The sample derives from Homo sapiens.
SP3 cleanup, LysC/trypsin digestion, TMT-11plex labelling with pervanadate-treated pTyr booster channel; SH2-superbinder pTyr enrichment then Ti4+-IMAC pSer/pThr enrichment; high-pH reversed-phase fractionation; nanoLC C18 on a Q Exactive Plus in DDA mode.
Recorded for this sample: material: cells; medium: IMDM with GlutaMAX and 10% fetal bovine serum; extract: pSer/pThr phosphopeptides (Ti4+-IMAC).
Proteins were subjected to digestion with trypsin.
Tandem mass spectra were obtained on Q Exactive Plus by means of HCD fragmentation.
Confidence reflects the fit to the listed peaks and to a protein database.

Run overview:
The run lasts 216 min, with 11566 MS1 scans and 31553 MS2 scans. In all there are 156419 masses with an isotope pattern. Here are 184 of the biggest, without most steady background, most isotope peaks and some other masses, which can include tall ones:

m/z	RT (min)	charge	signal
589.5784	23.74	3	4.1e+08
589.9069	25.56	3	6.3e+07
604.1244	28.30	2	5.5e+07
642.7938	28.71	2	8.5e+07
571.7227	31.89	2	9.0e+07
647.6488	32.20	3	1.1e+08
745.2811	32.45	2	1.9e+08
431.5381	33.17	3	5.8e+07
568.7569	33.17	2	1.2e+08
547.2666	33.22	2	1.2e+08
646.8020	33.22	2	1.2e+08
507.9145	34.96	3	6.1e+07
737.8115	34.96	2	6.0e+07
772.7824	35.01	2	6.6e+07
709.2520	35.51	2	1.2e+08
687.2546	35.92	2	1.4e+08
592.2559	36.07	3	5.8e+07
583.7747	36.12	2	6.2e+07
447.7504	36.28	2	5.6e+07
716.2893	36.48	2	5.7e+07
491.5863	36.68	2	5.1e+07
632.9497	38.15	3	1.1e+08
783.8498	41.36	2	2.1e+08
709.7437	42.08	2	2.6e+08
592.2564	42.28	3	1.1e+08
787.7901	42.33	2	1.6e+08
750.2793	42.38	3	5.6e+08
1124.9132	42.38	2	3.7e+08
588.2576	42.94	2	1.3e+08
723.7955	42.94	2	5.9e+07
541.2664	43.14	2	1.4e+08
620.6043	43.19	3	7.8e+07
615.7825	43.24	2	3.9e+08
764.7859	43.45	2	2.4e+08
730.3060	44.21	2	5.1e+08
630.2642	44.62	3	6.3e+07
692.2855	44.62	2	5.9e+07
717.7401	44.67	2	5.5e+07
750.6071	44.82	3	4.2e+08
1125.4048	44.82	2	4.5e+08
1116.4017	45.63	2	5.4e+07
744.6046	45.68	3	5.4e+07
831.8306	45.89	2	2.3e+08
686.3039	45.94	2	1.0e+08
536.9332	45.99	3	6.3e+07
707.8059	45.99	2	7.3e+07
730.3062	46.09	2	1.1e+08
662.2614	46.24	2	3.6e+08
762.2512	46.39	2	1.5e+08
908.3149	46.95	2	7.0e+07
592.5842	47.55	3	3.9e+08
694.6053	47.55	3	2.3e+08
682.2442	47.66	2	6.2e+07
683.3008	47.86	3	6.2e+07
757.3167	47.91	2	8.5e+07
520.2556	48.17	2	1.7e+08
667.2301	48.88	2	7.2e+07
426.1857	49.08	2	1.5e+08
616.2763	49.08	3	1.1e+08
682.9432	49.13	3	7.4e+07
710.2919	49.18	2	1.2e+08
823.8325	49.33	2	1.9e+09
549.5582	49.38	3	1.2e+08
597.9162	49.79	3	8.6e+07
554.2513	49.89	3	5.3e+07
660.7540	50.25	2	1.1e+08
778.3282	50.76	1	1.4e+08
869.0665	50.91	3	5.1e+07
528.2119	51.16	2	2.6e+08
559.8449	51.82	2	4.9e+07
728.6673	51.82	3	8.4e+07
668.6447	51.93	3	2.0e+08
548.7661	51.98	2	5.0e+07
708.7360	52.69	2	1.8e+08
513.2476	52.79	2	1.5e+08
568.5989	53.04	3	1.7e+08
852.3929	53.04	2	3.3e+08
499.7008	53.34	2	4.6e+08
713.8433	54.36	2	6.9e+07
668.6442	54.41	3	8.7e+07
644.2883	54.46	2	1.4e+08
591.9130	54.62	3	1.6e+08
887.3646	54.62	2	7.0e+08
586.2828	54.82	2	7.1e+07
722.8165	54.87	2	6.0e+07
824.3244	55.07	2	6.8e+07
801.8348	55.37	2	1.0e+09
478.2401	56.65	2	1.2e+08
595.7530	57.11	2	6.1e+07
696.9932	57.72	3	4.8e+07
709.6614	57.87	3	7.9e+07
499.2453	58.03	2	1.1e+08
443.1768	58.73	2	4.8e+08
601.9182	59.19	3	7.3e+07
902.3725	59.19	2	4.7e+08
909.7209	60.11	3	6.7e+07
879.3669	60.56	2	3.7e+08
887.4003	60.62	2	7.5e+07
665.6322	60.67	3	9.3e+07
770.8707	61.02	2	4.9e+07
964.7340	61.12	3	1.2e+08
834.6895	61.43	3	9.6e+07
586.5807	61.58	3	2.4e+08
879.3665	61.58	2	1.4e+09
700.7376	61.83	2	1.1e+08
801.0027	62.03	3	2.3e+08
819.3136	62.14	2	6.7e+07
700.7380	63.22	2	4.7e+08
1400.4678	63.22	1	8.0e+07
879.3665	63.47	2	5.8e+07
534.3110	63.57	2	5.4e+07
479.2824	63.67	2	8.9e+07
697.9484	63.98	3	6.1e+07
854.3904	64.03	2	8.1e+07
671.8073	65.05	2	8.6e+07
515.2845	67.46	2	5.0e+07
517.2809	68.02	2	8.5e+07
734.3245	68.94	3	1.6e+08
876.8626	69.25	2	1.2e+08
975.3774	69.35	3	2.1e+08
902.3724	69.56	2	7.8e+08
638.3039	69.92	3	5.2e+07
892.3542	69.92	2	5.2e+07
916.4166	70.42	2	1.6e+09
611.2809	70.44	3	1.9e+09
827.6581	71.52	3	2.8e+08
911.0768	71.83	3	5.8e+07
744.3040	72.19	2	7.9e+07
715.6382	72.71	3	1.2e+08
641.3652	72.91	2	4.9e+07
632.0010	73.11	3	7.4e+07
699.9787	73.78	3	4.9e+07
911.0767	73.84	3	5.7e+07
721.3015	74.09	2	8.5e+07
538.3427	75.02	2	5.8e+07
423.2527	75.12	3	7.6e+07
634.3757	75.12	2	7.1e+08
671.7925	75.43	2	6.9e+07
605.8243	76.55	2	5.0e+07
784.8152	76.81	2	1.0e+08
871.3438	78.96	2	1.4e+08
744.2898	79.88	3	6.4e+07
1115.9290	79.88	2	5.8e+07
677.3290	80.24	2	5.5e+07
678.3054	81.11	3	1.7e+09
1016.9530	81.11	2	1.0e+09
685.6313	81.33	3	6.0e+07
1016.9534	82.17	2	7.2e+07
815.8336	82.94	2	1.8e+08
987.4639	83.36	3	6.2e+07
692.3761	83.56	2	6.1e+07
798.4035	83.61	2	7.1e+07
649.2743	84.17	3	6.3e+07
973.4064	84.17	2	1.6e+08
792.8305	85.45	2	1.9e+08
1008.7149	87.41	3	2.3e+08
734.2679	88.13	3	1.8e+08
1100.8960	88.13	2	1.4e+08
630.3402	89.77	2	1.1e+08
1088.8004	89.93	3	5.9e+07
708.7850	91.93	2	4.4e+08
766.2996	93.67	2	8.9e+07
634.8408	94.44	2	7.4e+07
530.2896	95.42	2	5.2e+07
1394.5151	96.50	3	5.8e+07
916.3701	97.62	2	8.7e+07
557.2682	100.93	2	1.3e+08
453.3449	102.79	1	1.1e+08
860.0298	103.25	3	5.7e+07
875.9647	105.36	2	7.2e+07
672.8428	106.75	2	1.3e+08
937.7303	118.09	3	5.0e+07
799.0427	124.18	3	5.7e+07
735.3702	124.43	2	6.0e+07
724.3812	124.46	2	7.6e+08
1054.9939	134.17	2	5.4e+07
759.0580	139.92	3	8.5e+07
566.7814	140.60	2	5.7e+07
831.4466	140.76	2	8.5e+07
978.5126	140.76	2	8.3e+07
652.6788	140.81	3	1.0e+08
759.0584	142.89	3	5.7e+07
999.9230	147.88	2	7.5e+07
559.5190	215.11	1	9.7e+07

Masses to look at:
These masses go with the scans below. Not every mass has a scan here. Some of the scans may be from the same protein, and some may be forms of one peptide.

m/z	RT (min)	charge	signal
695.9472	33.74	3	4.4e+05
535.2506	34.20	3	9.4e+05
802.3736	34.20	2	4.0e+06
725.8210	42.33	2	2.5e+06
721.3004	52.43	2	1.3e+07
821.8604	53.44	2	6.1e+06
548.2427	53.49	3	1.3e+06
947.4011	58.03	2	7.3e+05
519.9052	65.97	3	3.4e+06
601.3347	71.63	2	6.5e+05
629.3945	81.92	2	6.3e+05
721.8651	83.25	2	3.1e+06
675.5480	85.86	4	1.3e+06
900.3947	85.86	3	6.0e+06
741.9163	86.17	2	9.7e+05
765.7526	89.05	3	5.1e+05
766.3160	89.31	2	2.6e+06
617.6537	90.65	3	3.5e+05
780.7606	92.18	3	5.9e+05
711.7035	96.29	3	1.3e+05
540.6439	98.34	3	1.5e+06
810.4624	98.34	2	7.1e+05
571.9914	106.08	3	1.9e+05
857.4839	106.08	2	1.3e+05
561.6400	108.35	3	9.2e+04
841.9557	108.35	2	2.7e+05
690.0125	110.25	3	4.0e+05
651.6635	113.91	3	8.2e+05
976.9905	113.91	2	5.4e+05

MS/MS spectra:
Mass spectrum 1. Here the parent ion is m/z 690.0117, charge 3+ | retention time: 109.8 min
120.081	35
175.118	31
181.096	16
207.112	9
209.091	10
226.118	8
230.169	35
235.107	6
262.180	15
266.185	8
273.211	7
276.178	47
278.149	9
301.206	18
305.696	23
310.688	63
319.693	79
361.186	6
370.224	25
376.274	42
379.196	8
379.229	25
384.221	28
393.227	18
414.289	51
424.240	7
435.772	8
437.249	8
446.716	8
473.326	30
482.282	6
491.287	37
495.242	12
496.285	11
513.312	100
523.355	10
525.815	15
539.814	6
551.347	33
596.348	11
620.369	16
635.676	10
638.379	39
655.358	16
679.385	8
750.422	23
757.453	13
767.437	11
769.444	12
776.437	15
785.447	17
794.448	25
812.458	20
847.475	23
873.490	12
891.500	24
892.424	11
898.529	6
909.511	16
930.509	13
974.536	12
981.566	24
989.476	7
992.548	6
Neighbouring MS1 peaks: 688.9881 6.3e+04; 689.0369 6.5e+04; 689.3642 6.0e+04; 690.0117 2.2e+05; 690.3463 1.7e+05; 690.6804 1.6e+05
Annotation: 175.118 (y1) | 513.312 (y4) | 892.424 (y7) | 446.716 (y7^2) | 989.476 (y8) | 495.242 (y8^2) | 301.206 (b1) | 414.289 (b2) | 551.347 (b3) | 276.178 (b3^2) | 638.379 (b4) | 319.693 (b4^2) | 785.447 (b5) | 393.227 (b5^2) | 898.529 (b6) | 496.285 (y4-17) | 596.348 (y5-98) | 794.448 (y7-98) | 891.500 (y8-98) | 620.369 (b4-18) | 310.688 (b4-18^2) | 767.437 (b5-18) | 384.221 (b5-18^2) | 981.566 (b7-98) | 491.287 (b7-98^2) | 539.814 (b8-98^2) | 273.211 (a1) | 523.355 (a3) | 757.453 (a5) | 207.112 (int(SF-28)) | 226.118 (int(PQ)) | 235.107 (int(SF)) | 120.081 (Imm-F) | 230.169 (tag ion)
Shortlist:
1. [+229.1629]-ALHSFIT[+79.9663]PPTT[+79.9663]PQLR (high)

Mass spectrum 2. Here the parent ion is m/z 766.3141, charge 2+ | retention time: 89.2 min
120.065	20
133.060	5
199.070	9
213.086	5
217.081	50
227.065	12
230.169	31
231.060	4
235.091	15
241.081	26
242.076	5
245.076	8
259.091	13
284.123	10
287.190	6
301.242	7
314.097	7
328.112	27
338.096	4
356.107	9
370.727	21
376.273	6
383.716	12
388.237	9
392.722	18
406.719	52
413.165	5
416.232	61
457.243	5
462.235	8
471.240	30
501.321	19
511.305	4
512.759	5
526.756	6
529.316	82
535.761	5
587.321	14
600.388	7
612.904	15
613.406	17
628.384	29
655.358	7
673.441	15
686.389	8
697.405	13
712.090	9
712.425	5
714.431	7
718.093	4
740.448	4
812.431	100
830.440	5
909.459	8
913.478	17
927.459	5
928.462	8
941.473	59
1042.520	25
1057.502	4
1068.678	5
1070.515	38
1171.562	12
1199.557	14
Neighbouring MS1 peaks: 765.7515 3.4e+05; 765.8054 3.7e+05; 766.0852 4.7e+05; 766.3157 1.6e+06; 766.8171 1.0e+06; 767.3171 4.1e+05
Annotation: 120.065 (y1) | 235.091 (y2) | 287.190 (b1) | 416.232 (b2) | 529.316 (b3) | 628.384 (b4) | 217.081 (y2-18) | 511.305 (b3-18) | 697.405 (b5-98) | 812.431 (b6-98) | 941.473 (b7-98) | 1070.515 (b8-98) | 1199.557 (b9-98) | 388.237 (a2) | 501.321 (a3) | 600.388 (a4) | 227.065 (int(DE-18)) | 241.081 (int(EE-18)) | 245.076 (int(DE)) | 259.091 (int(EE)) | 230.169 (tag ion)
Shortlist:
1. [+229.1629]-GELVS[+79.9663]DEEEDT (very high)

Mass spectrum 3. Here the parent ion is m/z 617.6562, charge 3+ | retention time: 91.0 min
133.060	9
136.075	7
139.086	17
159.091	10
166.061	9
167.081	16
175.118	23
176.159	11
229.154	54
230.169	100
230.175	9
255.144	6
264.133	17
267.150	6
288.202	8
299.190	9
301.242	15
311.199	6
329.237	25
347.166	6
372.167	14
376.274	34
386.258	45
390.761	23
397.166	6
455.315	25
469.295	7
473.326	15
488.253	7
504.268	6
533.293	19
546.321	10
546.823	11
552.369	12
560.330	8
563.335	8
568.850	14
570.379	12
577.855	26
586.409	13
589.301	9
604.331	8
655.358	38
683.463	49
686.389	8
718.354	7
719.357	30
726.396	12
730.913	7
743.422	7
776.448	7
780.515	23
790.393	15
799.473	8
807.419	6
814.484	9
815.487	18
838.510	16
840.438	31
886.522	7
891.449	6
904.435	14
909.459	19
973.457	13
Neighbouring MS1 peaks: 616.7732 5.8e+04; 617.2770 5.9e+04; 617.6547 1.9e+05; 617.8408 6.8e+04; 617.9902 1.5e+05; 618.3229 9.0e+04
Annotation: 229.154 (y2) | 586.409 (y3) | 683.463 (y4) | 780.515 (y5) | 390.761 (y5^2) | 329.237 (b1) | 386.258 (b2) | 533.293 (b3) | 604.331 (b4) | 719.357 (b5) | 790.393 (b6) | 904.435 (b7) | 469.295 (b3-64) | 655.358 (b5-64) | 726.396 (b6-64) | 840.438 (b7-64) | 973.457 (b8-98) | 301.242 (a1) | 552.369 (int(PPK[+229.1629])) | 230.169 (tag ion)
Shortlist:
1. [+229.1629]-VGM[+15.9949]ADANS[+79.9663]PPK[+229.1629]PL (very high)

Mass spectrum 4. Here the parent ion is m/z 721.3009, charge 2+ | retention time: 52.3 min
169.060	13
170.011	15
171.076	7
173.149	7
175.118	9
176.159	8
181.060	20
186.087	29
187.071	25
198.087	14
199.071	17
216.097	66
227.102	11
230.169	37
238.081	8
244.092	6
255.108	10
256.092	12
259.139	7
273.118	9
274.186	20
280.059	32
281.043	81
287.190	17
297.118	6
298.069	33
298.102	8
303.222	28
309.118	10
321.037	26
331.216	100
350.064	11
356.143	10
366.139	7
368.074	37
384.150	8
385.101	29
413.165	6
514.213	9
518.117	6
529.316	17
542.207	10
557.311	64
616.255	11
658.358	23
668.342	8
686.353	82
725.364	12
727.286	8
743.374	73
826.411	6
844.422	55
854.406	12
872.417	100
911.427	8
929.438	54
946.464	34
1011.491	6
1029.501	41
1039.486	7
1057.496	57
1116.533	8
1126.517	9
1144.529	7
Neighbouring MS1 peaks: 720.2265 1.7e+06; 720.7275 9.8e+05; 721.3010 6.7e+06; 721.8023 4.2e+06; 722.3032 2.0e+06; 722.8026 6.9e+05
Annotation: 170.011 (y1) | 298.069 (y2) | 385.101 (y3) | 331.216 (b1) | 557.311 (b3) | 686.353 (b4) | 743.374 (b5) | 872.417 (b6) | 929.438 (b7) | 1057.496 (b8) | 1144.529 (b9) | 280.059 (y2-18) | 281.043 (y2-17) | 368.074 (y3-17) | 668.342 (b4-18) | 725.364 (b5-18) | 854.406 (b6-18) | 911.427 (b7-18) | 1039.486 (b8-18) | 1126.517 (b9-18) | 303.222 (a1) | 529.316 (a3) | 658.358 (a4) | 844.422 (a6) | 1029.501 (a8) | 1116.533 (a9) | 169.060 (int(EG-18)) | 186.087 (int(GQ)) | 187.071 (int(EG)) | 198.087 (int(QS-18)) | 216.097 (int(QS)) | 227.102 (int(PE)) | 244.092 (int(GEG)) | 255.108 (int(GQS-18)) | 273.118 (int(GQS)) | 356.143 (int(PEE)) | 413.165 (int(PEEG)) | 542.207 (int(PEEGE)) | 230.169 (tag ion)
Shortlist:
1. [+229.1629]-TPEEGEGQSQC[+47.9847] (high)

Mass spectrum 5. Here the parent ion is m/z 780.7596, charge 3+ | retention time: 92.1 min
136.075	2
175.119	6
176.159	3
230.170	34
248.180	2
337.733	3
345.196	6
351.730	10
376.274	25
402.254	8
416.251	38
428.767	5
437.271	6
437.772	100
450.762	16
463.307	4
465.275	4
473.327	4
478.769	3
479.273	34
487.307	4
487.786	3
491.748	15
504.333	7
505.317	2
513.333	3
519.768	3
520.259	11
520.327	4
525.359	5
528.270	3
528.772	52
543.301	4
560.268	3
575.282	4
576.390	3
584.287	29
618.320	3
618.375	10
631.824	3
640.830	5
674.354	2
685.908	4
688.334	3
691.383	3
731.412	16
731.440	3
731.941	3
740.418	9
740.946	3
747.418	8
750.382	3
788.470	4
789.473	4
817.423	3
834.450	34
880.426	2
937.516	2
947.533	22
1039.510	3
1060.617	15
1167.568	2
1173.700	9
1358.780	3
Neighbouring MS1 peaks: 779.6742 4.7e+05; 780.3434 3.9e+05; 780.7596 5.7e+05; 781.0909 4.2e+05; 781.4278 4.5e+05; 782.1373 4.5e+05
Annotation: 376.274 (y1) | 504.333 (y2) | 618.375 (y3) | 747.418 (y4) | 834.450 (y5) | 947.533 (y6) | 1060.617 (y7) | 1173.700 (y8) | 1358.780 (y10) | 345.196 (b1) | 351.730 (b2^2) | 416.251 (b3^2) | 491.748 (b4^2) | 1039.510 (b5) | 520.259 (b5^2) | 1167.568 (b6) | 584.287 (b6^2) | 640.830 (b7^2) | 487.307 (y2-17) | 817.423 (y5-17) | 575.282 (b6-18^2) | 631.824 (b7-18^2) | 230.170 (tag ion)
Shortlist:
1. [+229.1629]-DK[+229.1629]EC[+47.9847]GQLLISENQK[+229.1629] (high)

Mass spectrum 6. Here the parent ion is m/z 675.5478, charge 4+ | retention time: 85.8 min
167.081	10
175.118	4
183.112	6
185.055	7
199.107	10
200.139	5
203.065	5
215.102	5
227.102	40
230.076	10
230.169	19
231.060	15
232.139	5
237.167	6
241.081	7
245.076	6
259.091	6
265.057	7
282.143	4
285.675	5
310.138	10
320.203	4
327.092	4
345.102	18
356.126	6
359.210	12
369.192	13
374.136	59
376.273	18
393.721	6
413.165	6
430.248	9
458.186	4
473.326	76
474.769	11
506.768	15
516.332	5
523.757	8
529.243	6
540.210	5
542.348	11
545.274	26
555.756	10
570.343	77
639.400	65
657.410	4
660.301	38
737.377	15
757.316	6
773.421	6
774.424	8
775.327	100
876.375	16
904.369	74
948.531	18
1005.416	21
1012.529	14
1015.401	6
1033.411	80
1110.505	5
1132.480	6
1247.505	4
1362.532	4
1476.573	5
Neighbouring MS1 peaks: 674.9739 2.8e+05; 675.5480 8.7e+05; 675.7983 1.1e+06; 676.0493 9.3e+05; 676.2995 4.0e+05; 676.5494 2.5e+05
Annotation: 376.273 (y1) | 473.326 (y2) | 237.167 (y2^2) | 737.377 (y4) | 369.192 (y4^2) | 1110.505 (y7) | 555.756 (y7^2) | 359.210 (b1) | 430.248 (b2) | 545.274 (b3) | 660.301 (b4) | 775.327 (b5) | 904.369 (b6) | 1033.411 (b7) | 1132.480 (b8) | 1247.505 (b9) | 1362.532 (b10) | 1476.573 (b11) | 542.348 (y3-98) | 639.400 (y4-98) | 320.203 (y4-98^2) | 393.721 (y5-98^2) | 1012.529 (y7-98) | 506.768 (y7-98^2) | 523.757 (y7-64^2) | 757.316 (b5-18) | 1015.401 (b7-18) | 876.375 (a6) | 1005.416 (a7) | 199.107 (int(PE-28)) | 203.065 (int(DD-28)) | 215.102 (int(VD)) | 227.102 (int(PE)) | 230.076 (int(DN)) | 231.060 (int(DD)) | 241.081 (int(EE-18)) | 245.076 (int(DE)) | 259.091 (int(EE)) | 265.057 (int(PS[+79.9663])) | 345.102 (int(DDN)) | 356.126 (int(PEM[+15.9949]-18)) | 374.136 (int(PEM[+15.9949])) | 458.186 (int(DDNI)) | 230.169 (tag ion)
Shortlist:
1. [+229.1629]-EADDDEEVDDNIPEM[+15.9949]PS[+79.9663]PK[+229.1629] (very high)

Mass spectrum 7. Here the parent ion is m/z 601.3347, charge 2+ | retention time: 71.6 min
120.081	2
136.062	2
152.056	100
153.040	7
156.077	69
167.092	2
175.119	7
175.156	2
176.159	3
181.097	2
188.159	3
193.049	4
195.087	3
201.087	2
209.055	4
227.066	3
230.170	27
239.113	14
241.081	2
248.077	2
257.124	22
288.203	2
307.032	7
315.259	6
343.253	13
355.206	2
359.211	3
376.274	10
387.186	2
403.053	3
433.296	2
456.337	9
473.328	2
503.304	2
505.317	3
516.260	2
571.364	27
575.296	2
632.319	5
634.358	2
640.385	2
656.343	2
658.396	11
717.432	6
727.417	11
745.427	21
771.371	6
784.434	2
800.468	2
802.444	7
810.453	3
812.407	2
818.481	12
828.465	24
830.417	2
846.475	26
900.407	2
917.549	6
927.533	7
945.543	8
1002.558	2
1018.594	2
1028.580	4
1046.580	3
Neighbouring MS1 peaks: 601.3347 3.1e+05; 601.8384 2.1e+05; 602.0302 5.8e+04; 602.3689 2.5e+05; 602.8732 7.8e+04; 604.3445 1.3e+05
Annotation: 156.077 (y1) | 257.124 (y2) | 343.253 (b1) | 456.337 (b2) | 571.364 (b3) | 658.396 (b4) | 745.427 (b5) | 846.475 (b6) | 945.543 (b7) | 239.113 (y2-18) | 640.385 (b4-18) | 727.417 (b5-18) | 828.465 (b6-18) | 927.533 (b7-18) | 1028.580 (b8-18) | 315.259 (a1) | 717.432 (a5) | 818.481 (a6) | 917.549 (a7) | 230.170 (tag ion)
Shortlist:
1. [+229.1629]-LLDSSTVTH (very high)

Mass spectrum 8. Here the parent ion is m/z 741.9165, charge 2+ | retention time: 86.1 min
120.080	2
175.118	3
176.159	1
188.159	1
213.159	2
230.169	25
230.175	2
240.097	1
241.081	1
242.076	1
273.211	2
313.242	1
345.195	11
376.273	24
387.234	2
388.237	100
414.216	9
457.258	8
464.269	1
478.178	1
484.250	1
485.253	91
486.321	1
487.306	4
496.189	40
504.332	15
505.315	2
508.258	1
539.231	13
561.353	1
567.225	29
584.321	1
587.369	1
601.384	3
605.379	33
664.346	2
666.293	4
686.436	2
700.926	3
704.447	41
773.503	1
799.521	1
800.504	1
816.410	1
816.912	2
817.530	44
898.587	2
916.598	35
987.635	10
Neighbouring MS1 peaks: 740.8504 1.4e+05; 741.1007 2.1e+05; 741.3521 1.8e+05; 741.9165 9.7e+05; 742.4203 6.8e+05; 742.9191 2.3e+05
Annotation: 376.273 (y1) | 504.332 (y2) | 605.379 (y3) | 704.447 (y4) | 817.530 (y5) | 916.598 (y6) | 987.635 (y7) | 345.195 (b1) | 496.189 (b2) | 567.225 (b3) | 666.293 (b4) | 486.321 (y2-18) | 487.306 (y2-17) | 587.369 (y3-18) | 686.436 (y4-18) | 799.521 (y5-18) | 800.504 (y5-17) | 898.587 (y6-18) | 478.178 (b2-18) | 539.231 (a3) | 213.159 (int(VI)) | 230.169 (tag ion)
Shortlist:
1. [+229.1629]-DC[+47.9847]AVIVTQK[+229.1629] (high)

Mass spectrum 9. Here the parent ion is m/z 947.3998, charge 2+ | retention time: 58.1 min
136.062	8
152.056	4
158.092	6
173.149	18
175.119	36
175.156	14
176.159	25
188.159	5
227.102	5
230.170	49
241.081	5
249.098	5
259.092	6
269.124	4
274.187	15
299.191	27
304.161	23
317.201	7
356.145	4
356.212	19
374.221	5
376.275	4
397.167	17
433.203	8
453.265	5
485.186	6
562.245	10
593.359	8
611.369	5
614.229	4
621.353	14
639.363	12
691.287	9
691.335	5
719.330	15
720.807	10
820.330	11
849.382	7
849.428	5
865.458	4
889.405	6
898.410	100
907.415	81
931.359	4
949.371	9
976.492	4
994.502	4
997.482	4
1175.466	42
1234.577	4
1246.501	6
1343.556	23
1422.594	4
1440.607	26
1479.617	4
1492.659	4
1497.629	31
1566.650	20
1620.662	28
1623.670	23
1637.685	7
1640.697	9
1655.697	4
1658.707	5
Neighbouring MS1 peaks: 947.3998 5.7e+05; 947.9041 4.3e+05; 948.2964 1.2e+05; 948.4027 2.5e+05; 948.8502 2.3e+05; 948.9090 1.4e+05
Annotation: 175.119 (y1) | 304.161 (y2) | 433.203 (y3) | 562.245 (y4) | 691.287 (y5) | 820.330 (y6) | 949.371 (y7) | 1175.466 (y9) | 1246.501 (y10) | 1343.556 (y11) | 1440.607 (y12) | 720.807 (y12^2) | 1497.629 (y13) | 397.167 (b1) | 719.330 (b5) | 158.092 (y1-17) | 931.359 (y7-18) | 1422.594 (y12-18) | 1479.617 (y13-18) | 356.212 (b2-98) | 453.265 (b3-98) | 621.353 (b5-98) | 976.492 (b8-98) | 1234.577 (b10-98) | 1492.659 (b12-98) | 691.335 (a5) | 898.410 (parent-98^2) | 227.102 (int(PE)) | 241.081 (int(EE-18)) | 259.092 (int(EE)) | 356.145 (int(PEE)) | 485.186 (int(PEEE)) | 614.229 (int(PEEEE)) | 230.170 (tag ion)
Shortlist:
1. [+229.1629]-S[+79.9663]GPPAPEEEEEEER (very high)

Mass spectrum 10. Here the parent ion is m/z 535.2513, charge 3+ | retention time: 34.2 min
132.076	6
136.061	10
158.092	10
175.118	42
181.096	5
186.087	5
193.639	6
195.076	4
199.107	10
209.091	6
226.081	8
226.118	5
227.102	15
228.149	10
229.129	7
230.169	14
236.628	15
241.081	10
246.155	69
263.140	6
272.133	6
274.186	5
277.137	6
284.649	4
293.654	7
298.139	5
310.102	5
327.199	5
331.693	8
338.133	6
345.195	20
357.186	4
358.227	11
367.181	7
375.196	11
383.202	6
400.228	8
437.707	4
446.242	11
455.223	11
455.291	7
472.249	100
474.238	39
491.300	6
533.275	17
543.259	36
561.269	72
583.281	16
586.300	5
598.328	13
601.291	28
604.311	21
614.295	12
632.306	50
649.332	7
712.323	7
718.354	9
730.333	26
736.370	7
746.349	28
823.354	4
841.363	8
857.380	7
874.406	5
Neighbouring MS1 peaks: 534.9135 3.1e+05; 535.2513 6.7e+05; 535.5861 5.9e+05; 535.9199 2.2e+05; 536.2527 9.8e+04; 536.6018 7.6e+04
Annotation: 175.118 (y1) | 246.155 (y2) | 375.196 (y3) | 472.249 (y4) | 236.628 (y4^2) | 601.291 (y5) | 730.333 (y6) | 345.195 (b1) | 474.238 (b2) | 561.269 (b3) | 632.306 (b4) | 746.349 (b5) | 874.406 (b6) | 158.092 (y1-17) | 229.129 (y2-17) | 357.186 (y3-18) | 455.223 (y4-17) | 583.281 (y5-18) | 712.323 (y6-18) | 841.363 (y7-17) | 543.259 (b3-18) | 614.295 (b4-18) | 857.380 (b6-17) | 446.242 (a2) | 533.275 (a3) | 604.311 (a4) | 718.354 (a5) | 186.087 (int(AN)) | 199.107 (int(EP-28)) | 209.091 (int(EP-18)) | 227.102 (int(EP)) | 298.139 (int(PEA)) | 230.169 (tag ion)
Shortlist:
1. [+229.1629]-DESANQEEPEAR (very high)

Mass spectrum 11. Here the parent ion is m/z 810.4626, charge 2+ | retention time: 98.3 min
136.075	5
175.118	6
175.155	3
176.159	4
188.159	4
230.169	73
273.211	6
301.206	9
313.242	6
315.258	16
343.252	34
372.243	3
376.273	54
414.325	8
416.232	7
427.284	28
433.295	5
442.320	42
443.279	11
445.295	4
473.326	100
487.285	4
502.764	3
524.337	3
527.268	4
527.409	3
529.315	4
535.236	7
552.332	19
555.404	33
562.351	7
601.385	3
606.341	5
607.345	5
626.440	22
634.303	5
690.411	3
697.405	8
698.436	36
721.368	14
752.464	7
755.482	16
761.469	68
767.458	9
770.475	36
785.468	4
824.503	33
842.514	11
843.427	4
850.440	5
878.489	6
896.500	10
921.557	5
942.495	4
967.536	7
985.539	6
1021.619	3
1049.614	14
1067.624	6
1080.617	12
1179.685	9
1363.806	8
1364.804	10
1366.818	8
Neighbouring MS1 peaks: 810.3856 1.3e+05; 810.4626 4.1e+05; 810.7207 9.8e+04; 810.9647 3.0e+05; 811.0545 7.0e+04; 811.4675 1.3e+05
Annotation: 376.273 (y1) | 473.326 (y2) | 601.385 (y3) | 698.436 (y4) | 343.252 (b1) | 442.320 (b2) | 555.404 (b3) | 626.440 (b4) | 755.482 (b5) | 767.458 (y5-98) | 896.500 (y6-98) | 967.536 (y7-98) | 1080.617 (y8-98) | 1179.685 (y9-98) | 824.503 (b6-98) | 921.557 (b7-98) | 1049.614 (b8-98) | 315.258 (a1) | 414.325 (a2) | 527.409 (a3) | 761.469 (parent-98^2) | 230.169 (tag ion)
Shortlist:
1. [+229.1629]-LVLAES[+79.9663]PQPK[+229.1629] (very high)

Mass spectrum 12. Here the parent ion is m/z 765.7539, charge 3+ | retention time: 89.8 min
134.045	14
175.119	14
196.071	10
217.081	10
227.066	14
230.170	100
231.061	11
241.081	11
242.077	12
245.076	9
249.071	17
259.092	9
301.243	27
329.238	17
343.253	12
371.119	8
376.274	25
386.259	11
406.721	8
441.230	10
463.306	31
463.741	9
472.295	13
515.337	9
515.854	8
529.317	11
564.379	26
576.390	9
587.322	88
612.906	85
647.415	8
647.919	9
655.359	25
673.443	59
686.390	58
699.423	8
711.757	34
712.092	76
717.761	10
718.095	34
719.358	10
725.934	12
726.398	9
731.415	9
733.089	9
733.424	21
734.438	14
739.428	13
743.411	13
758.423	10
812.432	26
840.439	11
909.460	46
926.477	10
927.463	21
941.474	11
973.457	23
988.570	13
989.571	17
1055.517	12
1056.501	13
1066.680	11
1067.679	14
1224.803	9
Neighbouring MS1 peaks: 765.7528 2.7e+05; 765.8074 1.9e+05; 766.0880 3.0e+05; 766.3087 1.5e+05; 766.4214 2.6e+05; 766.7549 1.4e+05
Compared with scan 3, the neutral mass is about 444.29 Da heavier. Shared peaks include that scan's b1, b2 and b5. Moved by the same mass, divided by the ion's charge: that scan's y2 to 673.443 (y4 here), y5 to 1224.803 (y7 here), y5^2 to 612.906 (y7^2 here).
Annotation: 376.274 (y1) | 463.306 (y2) | 576.390 (y3) | 673.443 (y4) | 515.854 (y5^2) | 564.379 (y6^2) | 1224.803 (y7) | 612.906 (y7^2) | 329.238 (b1) | 386.259 (b2) | 719.358 (b5) | 647.415 (y8-98^2) | 655.359 (b5-64) | 726.398 (b6-64) | 840.439 (b7-64) | 973.457 (b8-98) | 301.243 (a1) | 733.089 (parent-98^3) | 230.170 (tag ion) | 647.919 (y8-98^2 iso1) | 733.424 (parent-98^3 iso1)
Shortlist:
1. [+229.1629]-VGM[+15.9949]ADANS[+79.9663]PPK[+229.1629]PLSK[+229.1629] (very high)

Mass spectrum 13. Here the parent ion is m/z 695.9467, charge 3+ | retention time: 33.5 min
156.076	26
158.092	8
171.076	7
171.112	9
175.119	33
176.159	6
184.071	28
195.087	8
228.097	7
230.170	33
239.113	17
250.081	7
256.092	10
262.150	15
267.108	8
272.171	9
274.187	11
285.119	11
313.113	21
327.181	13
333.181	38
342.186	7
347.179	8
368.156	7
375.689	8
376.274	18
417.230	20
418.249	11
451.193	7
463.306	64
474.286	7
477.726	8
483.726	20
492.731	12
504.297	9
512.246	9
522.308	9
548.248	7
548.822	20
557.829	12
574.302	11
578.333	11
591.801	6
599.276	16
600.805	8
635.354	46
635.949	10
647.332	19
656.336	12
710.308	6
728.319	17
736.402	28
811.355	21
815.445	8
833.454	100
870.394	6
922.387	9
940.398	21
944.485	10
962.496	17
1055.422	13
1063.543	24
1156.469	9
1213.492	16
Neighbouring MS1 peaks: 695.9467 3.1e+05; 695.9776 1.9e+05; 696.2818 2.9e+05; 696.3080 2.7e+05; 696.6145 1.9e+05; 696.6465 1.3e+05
Annotation: 175.119 (y1) | 512.246 (y4) | 599.276 (y5) | 728.319 (y6) | 418.249 (b2) | 158.092 (y1-17) | 710.308 (y6-18) | 811.355 (y7-64) | 940.398 (y8-64) | 1055.422 (y9-64) | 1156.469 (y10-64) | 1213.492 (y11-64) | 574.302 (b4-98) | 492.731 (b8-98^2) | 230.170 (tag ion)
Shortlist:
1. [+229.1629]-STSS[+79.9663]HGTDEM[+15.9949]ESSSYR (low)
2. [+229.1629]-STS[+79.9663]SHGTDEM[+15.9949]ESSSYR (very low)
3. [+229.1629]-STSSHGT[+79.9663]DEM[+15.9949]ESSSYR (very low)

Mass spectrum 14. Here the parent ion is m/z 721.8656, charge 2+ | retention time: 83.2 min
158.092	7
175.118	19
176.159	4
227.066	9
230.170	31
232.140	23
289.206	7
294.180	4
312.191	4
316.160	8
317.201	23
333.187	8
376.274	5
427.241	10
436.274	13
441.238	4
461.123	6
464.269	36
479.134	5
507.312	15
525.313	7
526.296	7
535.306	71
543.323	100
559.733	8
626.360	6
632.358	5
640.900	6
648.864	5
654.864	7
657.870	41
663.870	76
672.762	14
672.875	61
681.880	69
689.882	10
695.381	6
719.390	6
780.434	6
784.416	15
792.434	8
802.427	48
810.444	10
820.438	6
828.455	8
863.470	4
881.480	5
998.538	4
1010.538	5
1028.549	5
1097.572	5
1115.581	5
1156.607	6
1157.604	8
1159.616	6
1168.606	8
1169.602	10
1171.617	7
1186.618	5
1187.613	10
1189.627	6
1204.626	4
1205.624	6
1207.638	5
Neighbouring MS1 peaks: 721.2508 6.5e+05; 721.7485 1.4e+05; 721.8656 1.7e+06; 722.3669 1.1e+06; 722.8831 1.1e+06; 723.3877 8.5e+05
Annotation: 175.118 (y1) | 232.140 (y2) | 333.187 (y3) | 543.323 (y5) | 317.201 (b1) | 464.269 (b2) | 535.306 (b3) | 632.358 (b4) | 719.390 (b5) | 158.092 (y1-17) | 316.160 (y3-17) | 525.313 (y5-18) | 526.296 (y5-17) | 626.360 (y6-98) | 810.444 (y8-98) | 881.480 (y9-98) | 1028.549 (y10-98) | 802.427 (b6-98) | 289.206 (a1) | 436.274 (a2) | 507.312 (a3) | 672.875 (parent-98^2) | 294.180 (int(PLT-18)) | 312.191 (int(PLT)) | 230.170 (tag ion)
Shortlist:
1. [+229.1629]-SFAPST[+79.9663]PLTGR (very high)

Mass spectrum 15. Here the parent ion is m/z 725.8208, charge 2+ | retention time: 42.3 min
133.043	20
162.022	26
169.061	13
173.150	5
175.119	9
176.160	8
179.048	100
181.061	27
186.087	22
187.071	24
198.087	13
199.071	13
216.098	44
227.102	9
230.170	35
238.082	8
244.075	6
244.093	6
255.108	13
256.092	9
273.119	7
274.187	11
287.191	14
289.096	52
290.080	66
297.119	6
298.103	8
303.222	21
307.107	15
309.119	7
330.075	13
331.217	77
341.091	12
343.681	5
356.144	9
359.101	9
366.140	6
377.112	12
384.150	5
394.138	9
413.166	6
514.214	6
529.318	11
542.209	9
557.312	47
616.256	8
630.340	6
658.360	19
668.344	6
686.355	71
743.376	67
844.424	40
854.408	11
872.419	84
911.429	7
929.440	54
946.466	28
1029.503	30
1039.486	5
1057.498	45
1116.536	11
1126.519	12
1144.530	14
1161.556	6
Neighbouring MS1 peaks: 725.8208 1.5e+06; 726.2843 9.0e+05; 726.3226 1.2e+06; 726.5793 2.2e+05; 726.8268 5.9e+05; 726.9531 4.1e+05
Relative to scan 4, the neutral mass is about 9.04 Da heavier. The peaks in common include scan 4's b1, b3, b4, b5, b6, b7, b8 and b9. Moved by the same mass: scan 4's y1 to 179.048, y2 to 307.107, y3 to 394.138.
Annotation: 179.048 (y1) | 307.107 (y2) | 394.138 (y3) | 331.217 (b1) | 557.312 (b3) | 686.355 (b4) | 743.376 (b5) | 872.419 (b6) | 929.440 (b7) | 1057.498 (b8) | 1144.530 (b9) | 289.096 (y2-18) | 290.080 (y2-17) | 377.112 (y3-17) | 668.344 (b4-18) | 854.408 (b6-18) | 911.429 (b7-18) | 1039.486 (b8-18) | 1126.519 (b9-18) | 303.222 (a1) | 529.318 (a3) | 658.360 (a4) | 844.424 (a6) | 1029.503 (a8) | 1116.536 (a9) | 169.061 (int(EG-18)) | 186.087 (int(GQ)) | 187.071 (int(EG)) | 198.087 (int(QS-18)) | 216.098 (int(QS)) | 227.102 (int(PE)) | 244.093 (int(GEG)) | 255.108 (int(GQS-18)) | 273.119 (int(GQS)) | 356.144 (int(PEE)) | 413.166 (int(PEEG)) | 542.209 (int(PEEGE)) | 133.043 (Imm-C(cam)) | 230.170 (tag ion)
Shortlist:
1. [+229.1629]-TPEEGEGQSQC[+57.0215] (very high)

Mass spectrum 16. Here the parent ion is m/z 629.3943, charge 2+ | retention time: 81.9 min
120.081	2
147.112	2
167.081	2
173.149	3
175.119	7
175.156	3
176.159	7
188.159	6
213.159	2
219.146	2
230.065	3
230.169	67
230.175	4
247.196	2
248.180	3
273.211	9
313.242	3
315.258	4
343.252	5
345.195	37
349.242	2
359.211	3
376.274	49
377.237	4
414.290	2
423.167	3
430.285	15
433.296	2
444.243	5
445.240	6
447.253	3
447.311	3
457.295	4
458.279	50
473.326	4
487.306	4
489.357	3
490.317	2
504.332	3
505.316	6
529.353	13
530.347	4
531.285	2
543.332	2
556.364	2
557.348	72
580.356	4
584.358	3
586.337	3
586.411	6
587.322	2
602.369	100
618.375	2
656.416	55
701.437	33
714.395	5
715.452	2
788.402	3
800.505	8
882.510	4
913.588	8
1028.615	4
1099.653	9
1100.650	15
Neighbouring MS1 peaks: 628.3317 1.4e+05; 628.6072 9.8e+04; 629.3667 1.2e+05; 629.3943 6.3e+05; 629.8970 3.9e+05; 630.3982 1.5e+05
Annotation: 376.274 (y1) | 505.316 (y2) | 602.369 (y3) | 701.437 (y4) | 800.505 (y5) | 913.588 (y6) | 457.295 (y6^2) | 345.195 (b1) | 458.279 (b2) | 557.348 (b3) | 656.416 (b4) | 882.510 (b6) | 487.306 (y2-18) | 584.358 (y3-18) | 430.285 (a2) | 529.353 (a3) | 213.159 (int(LV)) | 230.169 (tag ion)
Shortlist:
1. [+229.1629]-DLVVPEK[+229.1629] (very high)

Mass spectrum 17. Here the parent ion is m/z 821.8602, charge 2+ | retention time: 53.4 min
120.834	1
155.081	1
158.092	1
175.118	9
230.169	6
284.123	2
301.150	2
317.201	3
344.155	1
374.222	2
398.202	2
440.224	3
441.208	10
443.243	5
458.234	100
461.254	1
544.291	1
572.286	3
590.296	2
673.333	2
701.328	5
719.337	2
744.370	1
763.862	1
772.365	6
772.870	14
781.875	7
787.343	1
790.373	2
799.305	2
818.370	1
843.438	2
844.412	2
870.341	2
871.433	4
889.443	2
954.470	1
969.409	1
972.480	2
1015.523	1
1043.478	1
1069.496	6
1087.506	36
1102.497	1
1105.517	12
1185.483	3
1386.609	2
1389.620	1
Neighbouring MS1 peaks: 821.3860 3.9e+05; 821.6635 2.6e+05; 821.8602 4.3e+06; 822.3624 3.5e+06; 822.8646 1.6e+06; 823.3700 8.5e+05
Annotation: 175.118 (y1) | 458.234 (y4) | 844.412 (y8) | 1102.497 (y10) | 317.201 (b1) | 374.222 (b2) | 799.305 (b5) | 870.341 (b6) | 969.409 (b7) | 1185.483 (b9) | 158.092 (y1-17) | 344.155 (y3-17) | 440.224 (y4-18) | 441.208 (y4-17) | 443.243 (b3-98) | 572.286 (b4-98) | 701.328 (b5-98) | 772.365 (b6-98) | 871.433 (b7-98) | 972.480 (b8-98) | 1087.506 (b9-98) | 772.870 (parent-98^2) | 155.081 (int(PG)) | 284.123 (int(PGE)) | 230.169 (tag ion)
Shortlist:
1. [+229.1629]-SGS[+79.9663]EEAVTDPGER (very high)

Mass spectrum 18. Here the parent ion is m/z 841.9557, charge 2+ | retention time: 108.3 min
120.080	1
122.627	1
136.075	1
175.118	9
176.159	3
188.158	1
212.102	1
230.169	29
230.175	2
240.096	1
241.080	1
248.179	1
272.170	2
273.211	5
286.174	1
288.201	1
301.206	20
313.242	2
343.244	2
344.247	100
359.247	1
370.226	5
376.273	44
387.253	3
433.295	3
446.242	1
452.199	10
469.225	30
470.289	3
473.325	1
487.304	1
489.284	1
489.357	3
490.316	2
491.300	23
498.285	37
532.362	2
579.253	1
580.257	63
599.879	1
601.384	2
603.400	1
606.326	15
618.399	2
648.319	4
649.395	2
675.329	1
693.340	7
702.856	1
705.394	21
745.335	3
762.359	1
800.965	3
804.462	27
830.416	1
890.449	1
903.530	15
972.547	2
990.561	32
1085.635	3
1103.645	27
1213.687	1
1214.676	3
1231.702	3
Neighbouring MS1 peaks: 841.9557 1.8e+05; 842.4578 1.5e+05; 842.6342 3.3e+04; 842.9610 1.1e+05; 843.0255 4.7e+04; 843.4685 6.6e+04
Annotation: 376.273 (y1) | 491.300 (y2) | 606.326 (y3) | 705.394 (y4) | 804.462 (y5) | 903.530 (y6) | 990.561 (y7) | 1103.645 (y8) | 1231.702 (y9) | 301.206 (b1) | 452.199 (b2) | 580.257 (b3) | 693.340 (b4) | 359.247 (y1-17) | 972.547 (y7-18) | 1085.635 (y8-18) | 1213.687 (y9-18) | 1214.676 (y9-17) | 675.329 (b4-18) | 762.359 (b5-18) | 273.211 (a1) | 286.174 (int(SVV)) | 230.169 (tag ion)
Shortlist:
1. [+229.1629]-AC[+47.9847]QLSVVVDDK[+229.1629] (high)

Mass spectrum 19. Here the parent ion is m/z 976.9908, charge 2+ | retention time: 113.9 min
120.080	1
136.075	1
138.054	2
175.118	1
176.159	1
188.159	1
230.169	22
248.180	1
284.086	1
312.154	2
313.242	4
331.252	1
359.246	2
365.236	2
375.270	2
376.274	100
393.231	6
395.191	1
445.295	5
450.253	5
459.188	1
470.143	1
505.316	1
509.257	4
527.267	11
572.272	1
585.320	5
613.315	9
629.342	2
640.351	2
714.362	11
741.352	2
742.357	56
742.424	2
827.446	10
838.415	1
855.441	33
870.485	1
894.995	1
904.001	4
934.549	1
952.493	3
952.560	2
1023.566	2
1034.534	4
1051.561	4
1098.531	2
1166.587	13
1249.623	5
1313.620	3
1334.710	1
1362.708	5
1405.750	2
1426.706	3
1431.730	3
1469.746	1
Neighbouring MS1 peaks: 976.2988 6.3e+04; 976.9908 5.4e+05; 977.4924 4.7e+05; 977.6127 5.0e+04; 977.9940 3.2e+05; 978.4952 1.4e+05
Annotation: 376.274 (y1) | 527.267 (y2) | 640.351 (y3) | 1098.531 (y7) | 393.231 (b1) | 450.253 (b2) | 613.315 (b3) | 742.357 (b4) | 855.441 (b5) | 952.493 (b6) | 1051.561 (b7) | 1166.587 (b8) | 1313.620 (b9) | 1426.706 (b10) | 359.246 (y1-17) | 509.257 (y2-18) | 838.415 (y5-64) | 1034.534 (y7-64) | 1249.623 (b9-64) | 1362.708 (b10-64) | 365.236 (a1) | 585.320 (a3) | 714.362 (a4) | 827.446 (a5) | 1023.566 (a7) | 312.154 (int(PVD)) | 459.188 (int(PVDM[+15.9949])) | 572.272 (int(PVDM[+15.9949]L)) | 136.075 (Imm-Y) | 230.169 (tag ion)
Shortlist:
1. [+229.1629]-YGYEIPVDM[+15.9949]LC[+47.9847]K[+229.1629] (high)

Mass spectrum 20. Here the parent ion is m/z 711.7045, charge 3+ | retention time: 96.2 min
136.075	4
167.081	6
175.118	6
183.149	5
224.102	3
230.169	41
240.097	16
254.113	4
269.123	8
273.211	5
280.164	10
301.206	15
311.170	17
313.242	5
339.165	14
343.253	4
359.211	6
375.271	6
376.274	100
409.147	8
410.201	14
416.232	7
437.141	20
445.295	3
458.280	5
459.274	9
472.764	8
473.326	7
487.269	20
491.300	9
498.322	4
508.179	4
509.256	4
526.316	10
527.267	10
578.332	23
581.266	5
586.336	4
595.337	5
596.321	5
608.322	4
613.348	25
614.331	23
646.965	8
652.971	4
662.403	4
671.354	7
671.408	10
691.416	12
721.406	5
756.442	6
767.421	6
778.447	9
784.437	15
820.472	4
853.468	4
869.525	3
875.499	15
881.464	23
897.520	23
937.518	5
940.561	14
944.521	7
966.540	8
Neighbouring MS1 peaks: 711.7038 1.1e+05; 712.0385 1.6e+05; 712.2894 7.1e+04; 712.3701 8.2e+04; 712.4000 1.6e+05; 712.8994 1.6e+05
Annotation: 376.274 (y1) | 491.300 (y2) | 578.332 (y3) | 691.416 (y4) | 778.447 (y5) | 875.499 (y6) | 301.206 (b1) | 526.316 (b4) | 613.348 (b5) | 767.421 (b7) | 881.464 (b8) | 944.521 (y7-98) | 472.764 (y7-98^2) | 595.337 (b5-18) | 273.211 (a1) | 498.322 (a4) | 853.468 (a8) | 269.123 (int(PGN)) | 410.201 (int(PGASP)) | 230.169 (tag ion)
Shortlist:
1. [+229.1629]-APGASPGNPLS[+79.9663]PSLSDK[+229.1629] (very high)

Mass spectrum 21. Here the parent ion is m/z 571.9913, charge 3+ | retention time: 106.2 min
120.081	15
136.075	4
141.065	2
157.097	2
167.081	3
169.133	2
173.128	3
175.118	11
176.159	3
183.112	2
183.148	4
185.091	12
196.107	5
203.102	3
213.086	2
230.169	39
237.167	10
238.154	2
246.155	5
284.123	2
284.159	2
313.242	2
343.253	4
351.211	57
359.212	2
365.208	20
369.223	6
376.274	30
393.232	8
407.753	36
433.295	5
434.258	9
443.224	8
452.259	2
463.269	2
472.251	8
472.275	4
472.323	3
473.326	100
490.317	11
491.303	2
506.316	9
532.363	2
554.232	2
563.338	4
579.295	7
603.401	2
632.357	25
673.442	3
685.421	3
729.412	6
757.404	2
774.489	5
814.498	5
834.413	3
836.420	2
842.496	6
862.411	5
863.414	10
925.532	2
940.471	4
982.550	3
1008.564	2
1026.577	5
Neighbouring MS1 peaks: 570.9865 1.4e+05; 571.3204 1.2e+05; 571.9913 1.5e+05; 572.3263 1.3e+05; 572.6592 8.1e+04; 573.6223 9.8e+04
Annotation: 376.274 (y1) | 473.326 (y2) | 237.167 (y2^2) | 673.442 (y4) | 774.489 (y5) | 393.232 (b1) | 506.316 (b2) | 563.338 (b3) | 940.471 (b6) | 632.357 (b4-98) | 729.412 (b5-98) | 842.496 (b6-98) | 136.075 (Imm-Y) | 230.169 (tag ion)
Shortlist:
1. [+229.1629]-YLGS[+79.9663]PITTVPK[+229.1629] (very high)

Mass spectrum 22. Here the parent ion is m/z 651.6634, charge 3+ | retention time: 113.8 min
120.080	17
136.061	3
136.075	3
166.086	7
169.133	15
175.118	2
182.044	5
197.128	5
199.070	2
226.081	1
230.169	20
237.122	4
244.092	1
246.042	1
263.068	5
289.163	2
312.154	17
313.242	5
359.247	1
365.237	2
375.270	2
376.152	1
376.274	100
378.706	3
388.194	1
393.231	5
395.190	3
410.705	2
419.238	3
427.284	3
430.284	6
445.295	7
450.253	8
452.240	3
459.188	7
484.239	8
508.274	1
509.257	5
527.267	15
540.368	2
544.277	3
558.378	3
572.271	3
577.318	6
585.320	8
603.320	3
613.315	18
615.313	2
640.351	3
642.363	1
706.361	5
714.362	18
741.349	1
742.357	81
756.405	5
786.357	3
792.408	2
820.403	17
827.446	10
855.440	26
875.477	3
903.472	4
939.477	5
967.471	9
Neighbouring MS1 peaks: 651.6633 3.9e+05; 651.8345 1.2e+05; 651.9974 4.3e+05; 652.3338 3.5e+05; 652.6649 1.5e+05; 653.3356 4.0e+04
The same neutral mass as scan 19, at another charge and at about the same time. Recurring here: that scan's b1, b2, b3, b4, b5, y1, y2 and y3.
Annotation: 376.274 (y1) | 527.267 (y2) | 640.351 (y3) | 393.231 (b1) | 450.253 (b2) | 613.315 (b3) | 742.357 (b4) | 855.440 (b5) | 359.247 (y1-17) | 509.257 (y2-18) | 365.237 (a1) | 585.320 (a3) | 714.362 (a4) | 827.446 (a5) | 169.133 (int(PV-28)) | 197.128 (int(PV)) | 263.068 (int(DM[+15.9949])) | 312.154 (int(PVD)) | 376.152 (int(DM[+15.9949]L)) | 459.188 (int(PVDM[+15.9949])) | 572.271 (int(PVDM[+15.9949]L)) | 136.075 (Imm-Y) | 230.169 (tag ion)
Shortlist:
1. [+229.1629]-YGYEIPVDM[+15.9949]LC[+47.9847]K[+229.1629] (high)

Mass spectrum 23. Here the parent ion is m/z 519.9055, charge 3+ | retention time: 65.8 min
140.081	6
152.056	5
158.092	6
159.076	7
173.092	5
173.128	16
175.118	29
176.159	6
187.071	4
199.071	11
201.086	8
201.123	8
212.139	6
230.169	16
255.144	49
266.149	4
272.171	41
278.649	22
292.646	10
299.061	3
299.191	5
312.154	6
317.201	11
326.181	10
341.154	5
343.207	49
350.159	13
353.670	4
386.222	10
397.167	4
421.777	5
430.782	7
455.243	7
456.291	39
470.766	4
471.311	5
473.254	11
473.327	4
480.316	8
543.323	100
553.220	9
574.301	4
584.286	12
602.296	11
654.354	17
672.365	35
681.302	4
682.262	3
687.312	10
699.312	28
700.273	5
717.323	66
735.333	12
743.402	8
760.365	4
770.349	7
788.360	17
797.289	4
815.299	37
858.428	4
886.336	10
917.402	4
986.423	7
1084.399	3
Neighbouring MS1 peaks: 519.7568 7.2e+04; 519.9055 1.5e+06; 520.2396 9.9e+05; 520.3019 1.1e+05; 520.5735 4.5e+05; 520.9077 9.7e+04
Annotation: 175.118 (y1) | 272.171 (y2) | 343.207 (y3) | 456.291 (y4) | 543.323 (y5) | 672.365 (y6) | 743.402 (y7) | 858.428 (y8) | 317.201 (b1) | 700.273 (b4) | 815.299 (b5) | 886.336 (b6) | 158.092 (y1-17) | 255.144 (y2-17) | 326.181 (y3-17) | 654.354 (y6-18) | 386.222 (b2-98) | 473.254 (b3-98) | 553.220 (b3-18) | 602.296 (b4-98) | 682.262 (b4-18) | 717.323 (b5-98) | 797.289 (b5-18) | 788.360 (b6-98) | 917.402 (b7-98) | 1084.399 (b8-18) | 159.076 (int(DA-28)) | 173.092 (int(AE-28)) | 173.128 (int(SL-28)) | 187.071 (int(DA)) | 201.086 (int(AE)) | 201.123 (int(SL)) | 230.169 (tag ion)
Shortlist:
1. [+229.1629]-SS[+79.9663]SEDAESLAPR (moderate)
2. [+229.1629]-S[+79.9663]SSEDAESLAPR (very low)
3. [+229.1629]-SSS[+79.9663]EDAESLAPR (very low)

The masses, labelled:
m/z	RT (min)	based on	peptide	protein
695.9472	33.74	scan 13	[+229.1629]-STSS[+79.9663]HGTDEM[+15.9949]ESSSYR (site uncertain)	PHF6
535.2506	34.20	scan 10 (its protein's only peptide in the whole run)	[+229.1629]-DESANQEEPEAR	VASP (rests on one peptide)
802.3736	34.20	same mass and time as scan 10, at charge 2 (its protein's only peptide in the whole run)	[+229.1629]-DESANQEEPEAR	VASP (rests on one peptide)
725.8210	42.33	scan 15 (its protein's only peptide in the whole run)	[+229.1629]-TPEEGEGQSQC[+57.0215]	GAGE1 (rests on one peptide)
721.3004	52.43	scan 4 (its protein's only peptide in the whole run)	[+229.1629]-TPEEGEGQSQC[+47.9847]	GAGE1 (rests on one peptide)
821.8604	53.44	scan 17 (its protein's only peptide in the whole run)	[+229.1629]-SGS[+79.9663]EEAVTDPGER	PIEZO1 (rests on one peptide)
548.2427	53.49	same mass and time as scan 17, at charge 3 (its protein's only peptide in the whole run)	[+229.1629]-SGS[+79.9663]EEAVTDPGER	PIEZO1 (rests on one peptide)
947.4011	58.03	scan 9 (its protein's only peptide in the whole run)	[+229.1629]-S[+79.9663]GPPAPEEEEEEER	PDS5B (rests on one peptide)
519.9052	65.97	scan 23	[+229.1629]-SS[+79.9663]SEDAESLAPR (site uncertain)	LARP7
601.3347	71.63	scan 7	[+229.1629]-LLDSSTVTH	PSMA6
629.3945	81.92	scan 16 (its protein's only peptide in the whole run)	[+229.1629]-DLVVPEK[+229.1629]	MAD2L1 (rests on one peptide)
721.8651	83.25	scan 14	[+229.1629]-SFAPST[+79.9663]PLTGR	RBL1
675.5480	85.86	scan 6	[+229.1629]-EADDDEEVDDNIPEM[+15.9949]PS[+79.9663]PK[+229.1629]	DNMT1
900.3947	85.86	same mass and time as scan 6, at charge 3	[+229.1629]-EADDDEEVDDNIPEM[+15.9949]PS[+79.9663]PK[+229.1629]	DNMT1
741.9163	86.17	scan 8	[+229.1629]-DC[+47.9847]AVIVTQK[+229.1629]	PSMA6
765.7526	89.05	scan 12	[+229.1629]-VGM[+15.9949]ADANS[+79.9663]PPK[+229.1629]PLSK[+229.1629]	DNMT1
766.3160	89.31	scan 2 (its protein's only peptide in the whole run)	[+229.1629]-GELVS[+79.9663]DEEEDT	TBC1D2B (rests on one peptide)
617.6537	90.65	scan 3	[+229.1629]-VGM[+15.9949]ADANS[+79.9663]PPK[+229.1629]PL	DNMT1
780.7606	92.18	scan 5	[+229.1629]-DK[+229.1629]EC[+47.9847]GQLLISENQK[+229.1629]	PHF6
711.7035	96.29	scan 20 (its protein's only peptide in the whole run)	[+229.1629]-APGASPGNPLS[+79.9663]PSLSDK[+229.1629]	RAI1 (rests on one peptide)
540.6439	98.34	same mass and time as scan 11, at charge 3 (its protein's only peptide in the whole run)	[+229.1629]-LVLAES[+79.9663]PQPK[+229.1629]	FAM193A (rests on one peptide)
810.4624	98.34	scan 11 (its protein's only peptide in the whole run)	[+229.1629]-LVLAES[+79.9663]PQPK[+229.1629]	FAM193A (rests on one peptide)
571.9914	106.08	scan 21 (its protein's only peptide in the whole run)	[+229.1629]-YLGS[+79.9663]PITTVPK[+229.1629]	CDC25C (rests on one peptide)
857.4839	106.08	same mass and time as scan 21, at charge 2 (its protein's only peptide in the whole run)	[+229.1629]-YLGS[+79.9663]PITTVPK[+229.1629]	CDC25C (rests on one peptide)
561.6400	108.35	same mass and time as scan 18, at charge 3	[+229.1629]-AC[+47.9847]QLSVVVDDK[+229.1629]	DNMT1
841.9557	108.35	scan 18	[+229.1629]-AC[+47.9847]QLSVVVDDK[+229.1629]	DNMT1
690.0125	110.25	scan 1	[+229.1629]-ALHSFIT[+79.9663]PPTT[+79.9663]PQLR	KSR1
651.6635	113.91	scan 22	[+229.1629]-YGYEIPVDM[+15.9949]LC[+47.9847]K[+229.1629]	PSMA6
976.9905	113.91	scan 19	[+229.1629]-YGYEIPVDM[+15.9949]LC[+47.9847]K[+229.1629]	PSMA6

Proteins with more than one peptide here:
- Scans 3, 6, 12 and 18: 4 peptides of DNA (cytosine-5)-methyltransferase 1 (DNMT1, P26358). These scans cover residues 120-134, 698-716 and 1338-1348 of its 1616 residues.
- Scans 5 and 13: 2 peptides of PHD finger protein 6 (PHF6, Q8IWS0). These scans cover residues 25-38 and 181-196 of its 365 residues.
- Scans 7, 8, 19 and 22: 3 peptides of Proteasome subunit alpha type-6 (PSMA6, P60900). These scans cover residues 46-54, 60-68 and 105-116 of its 246 residues.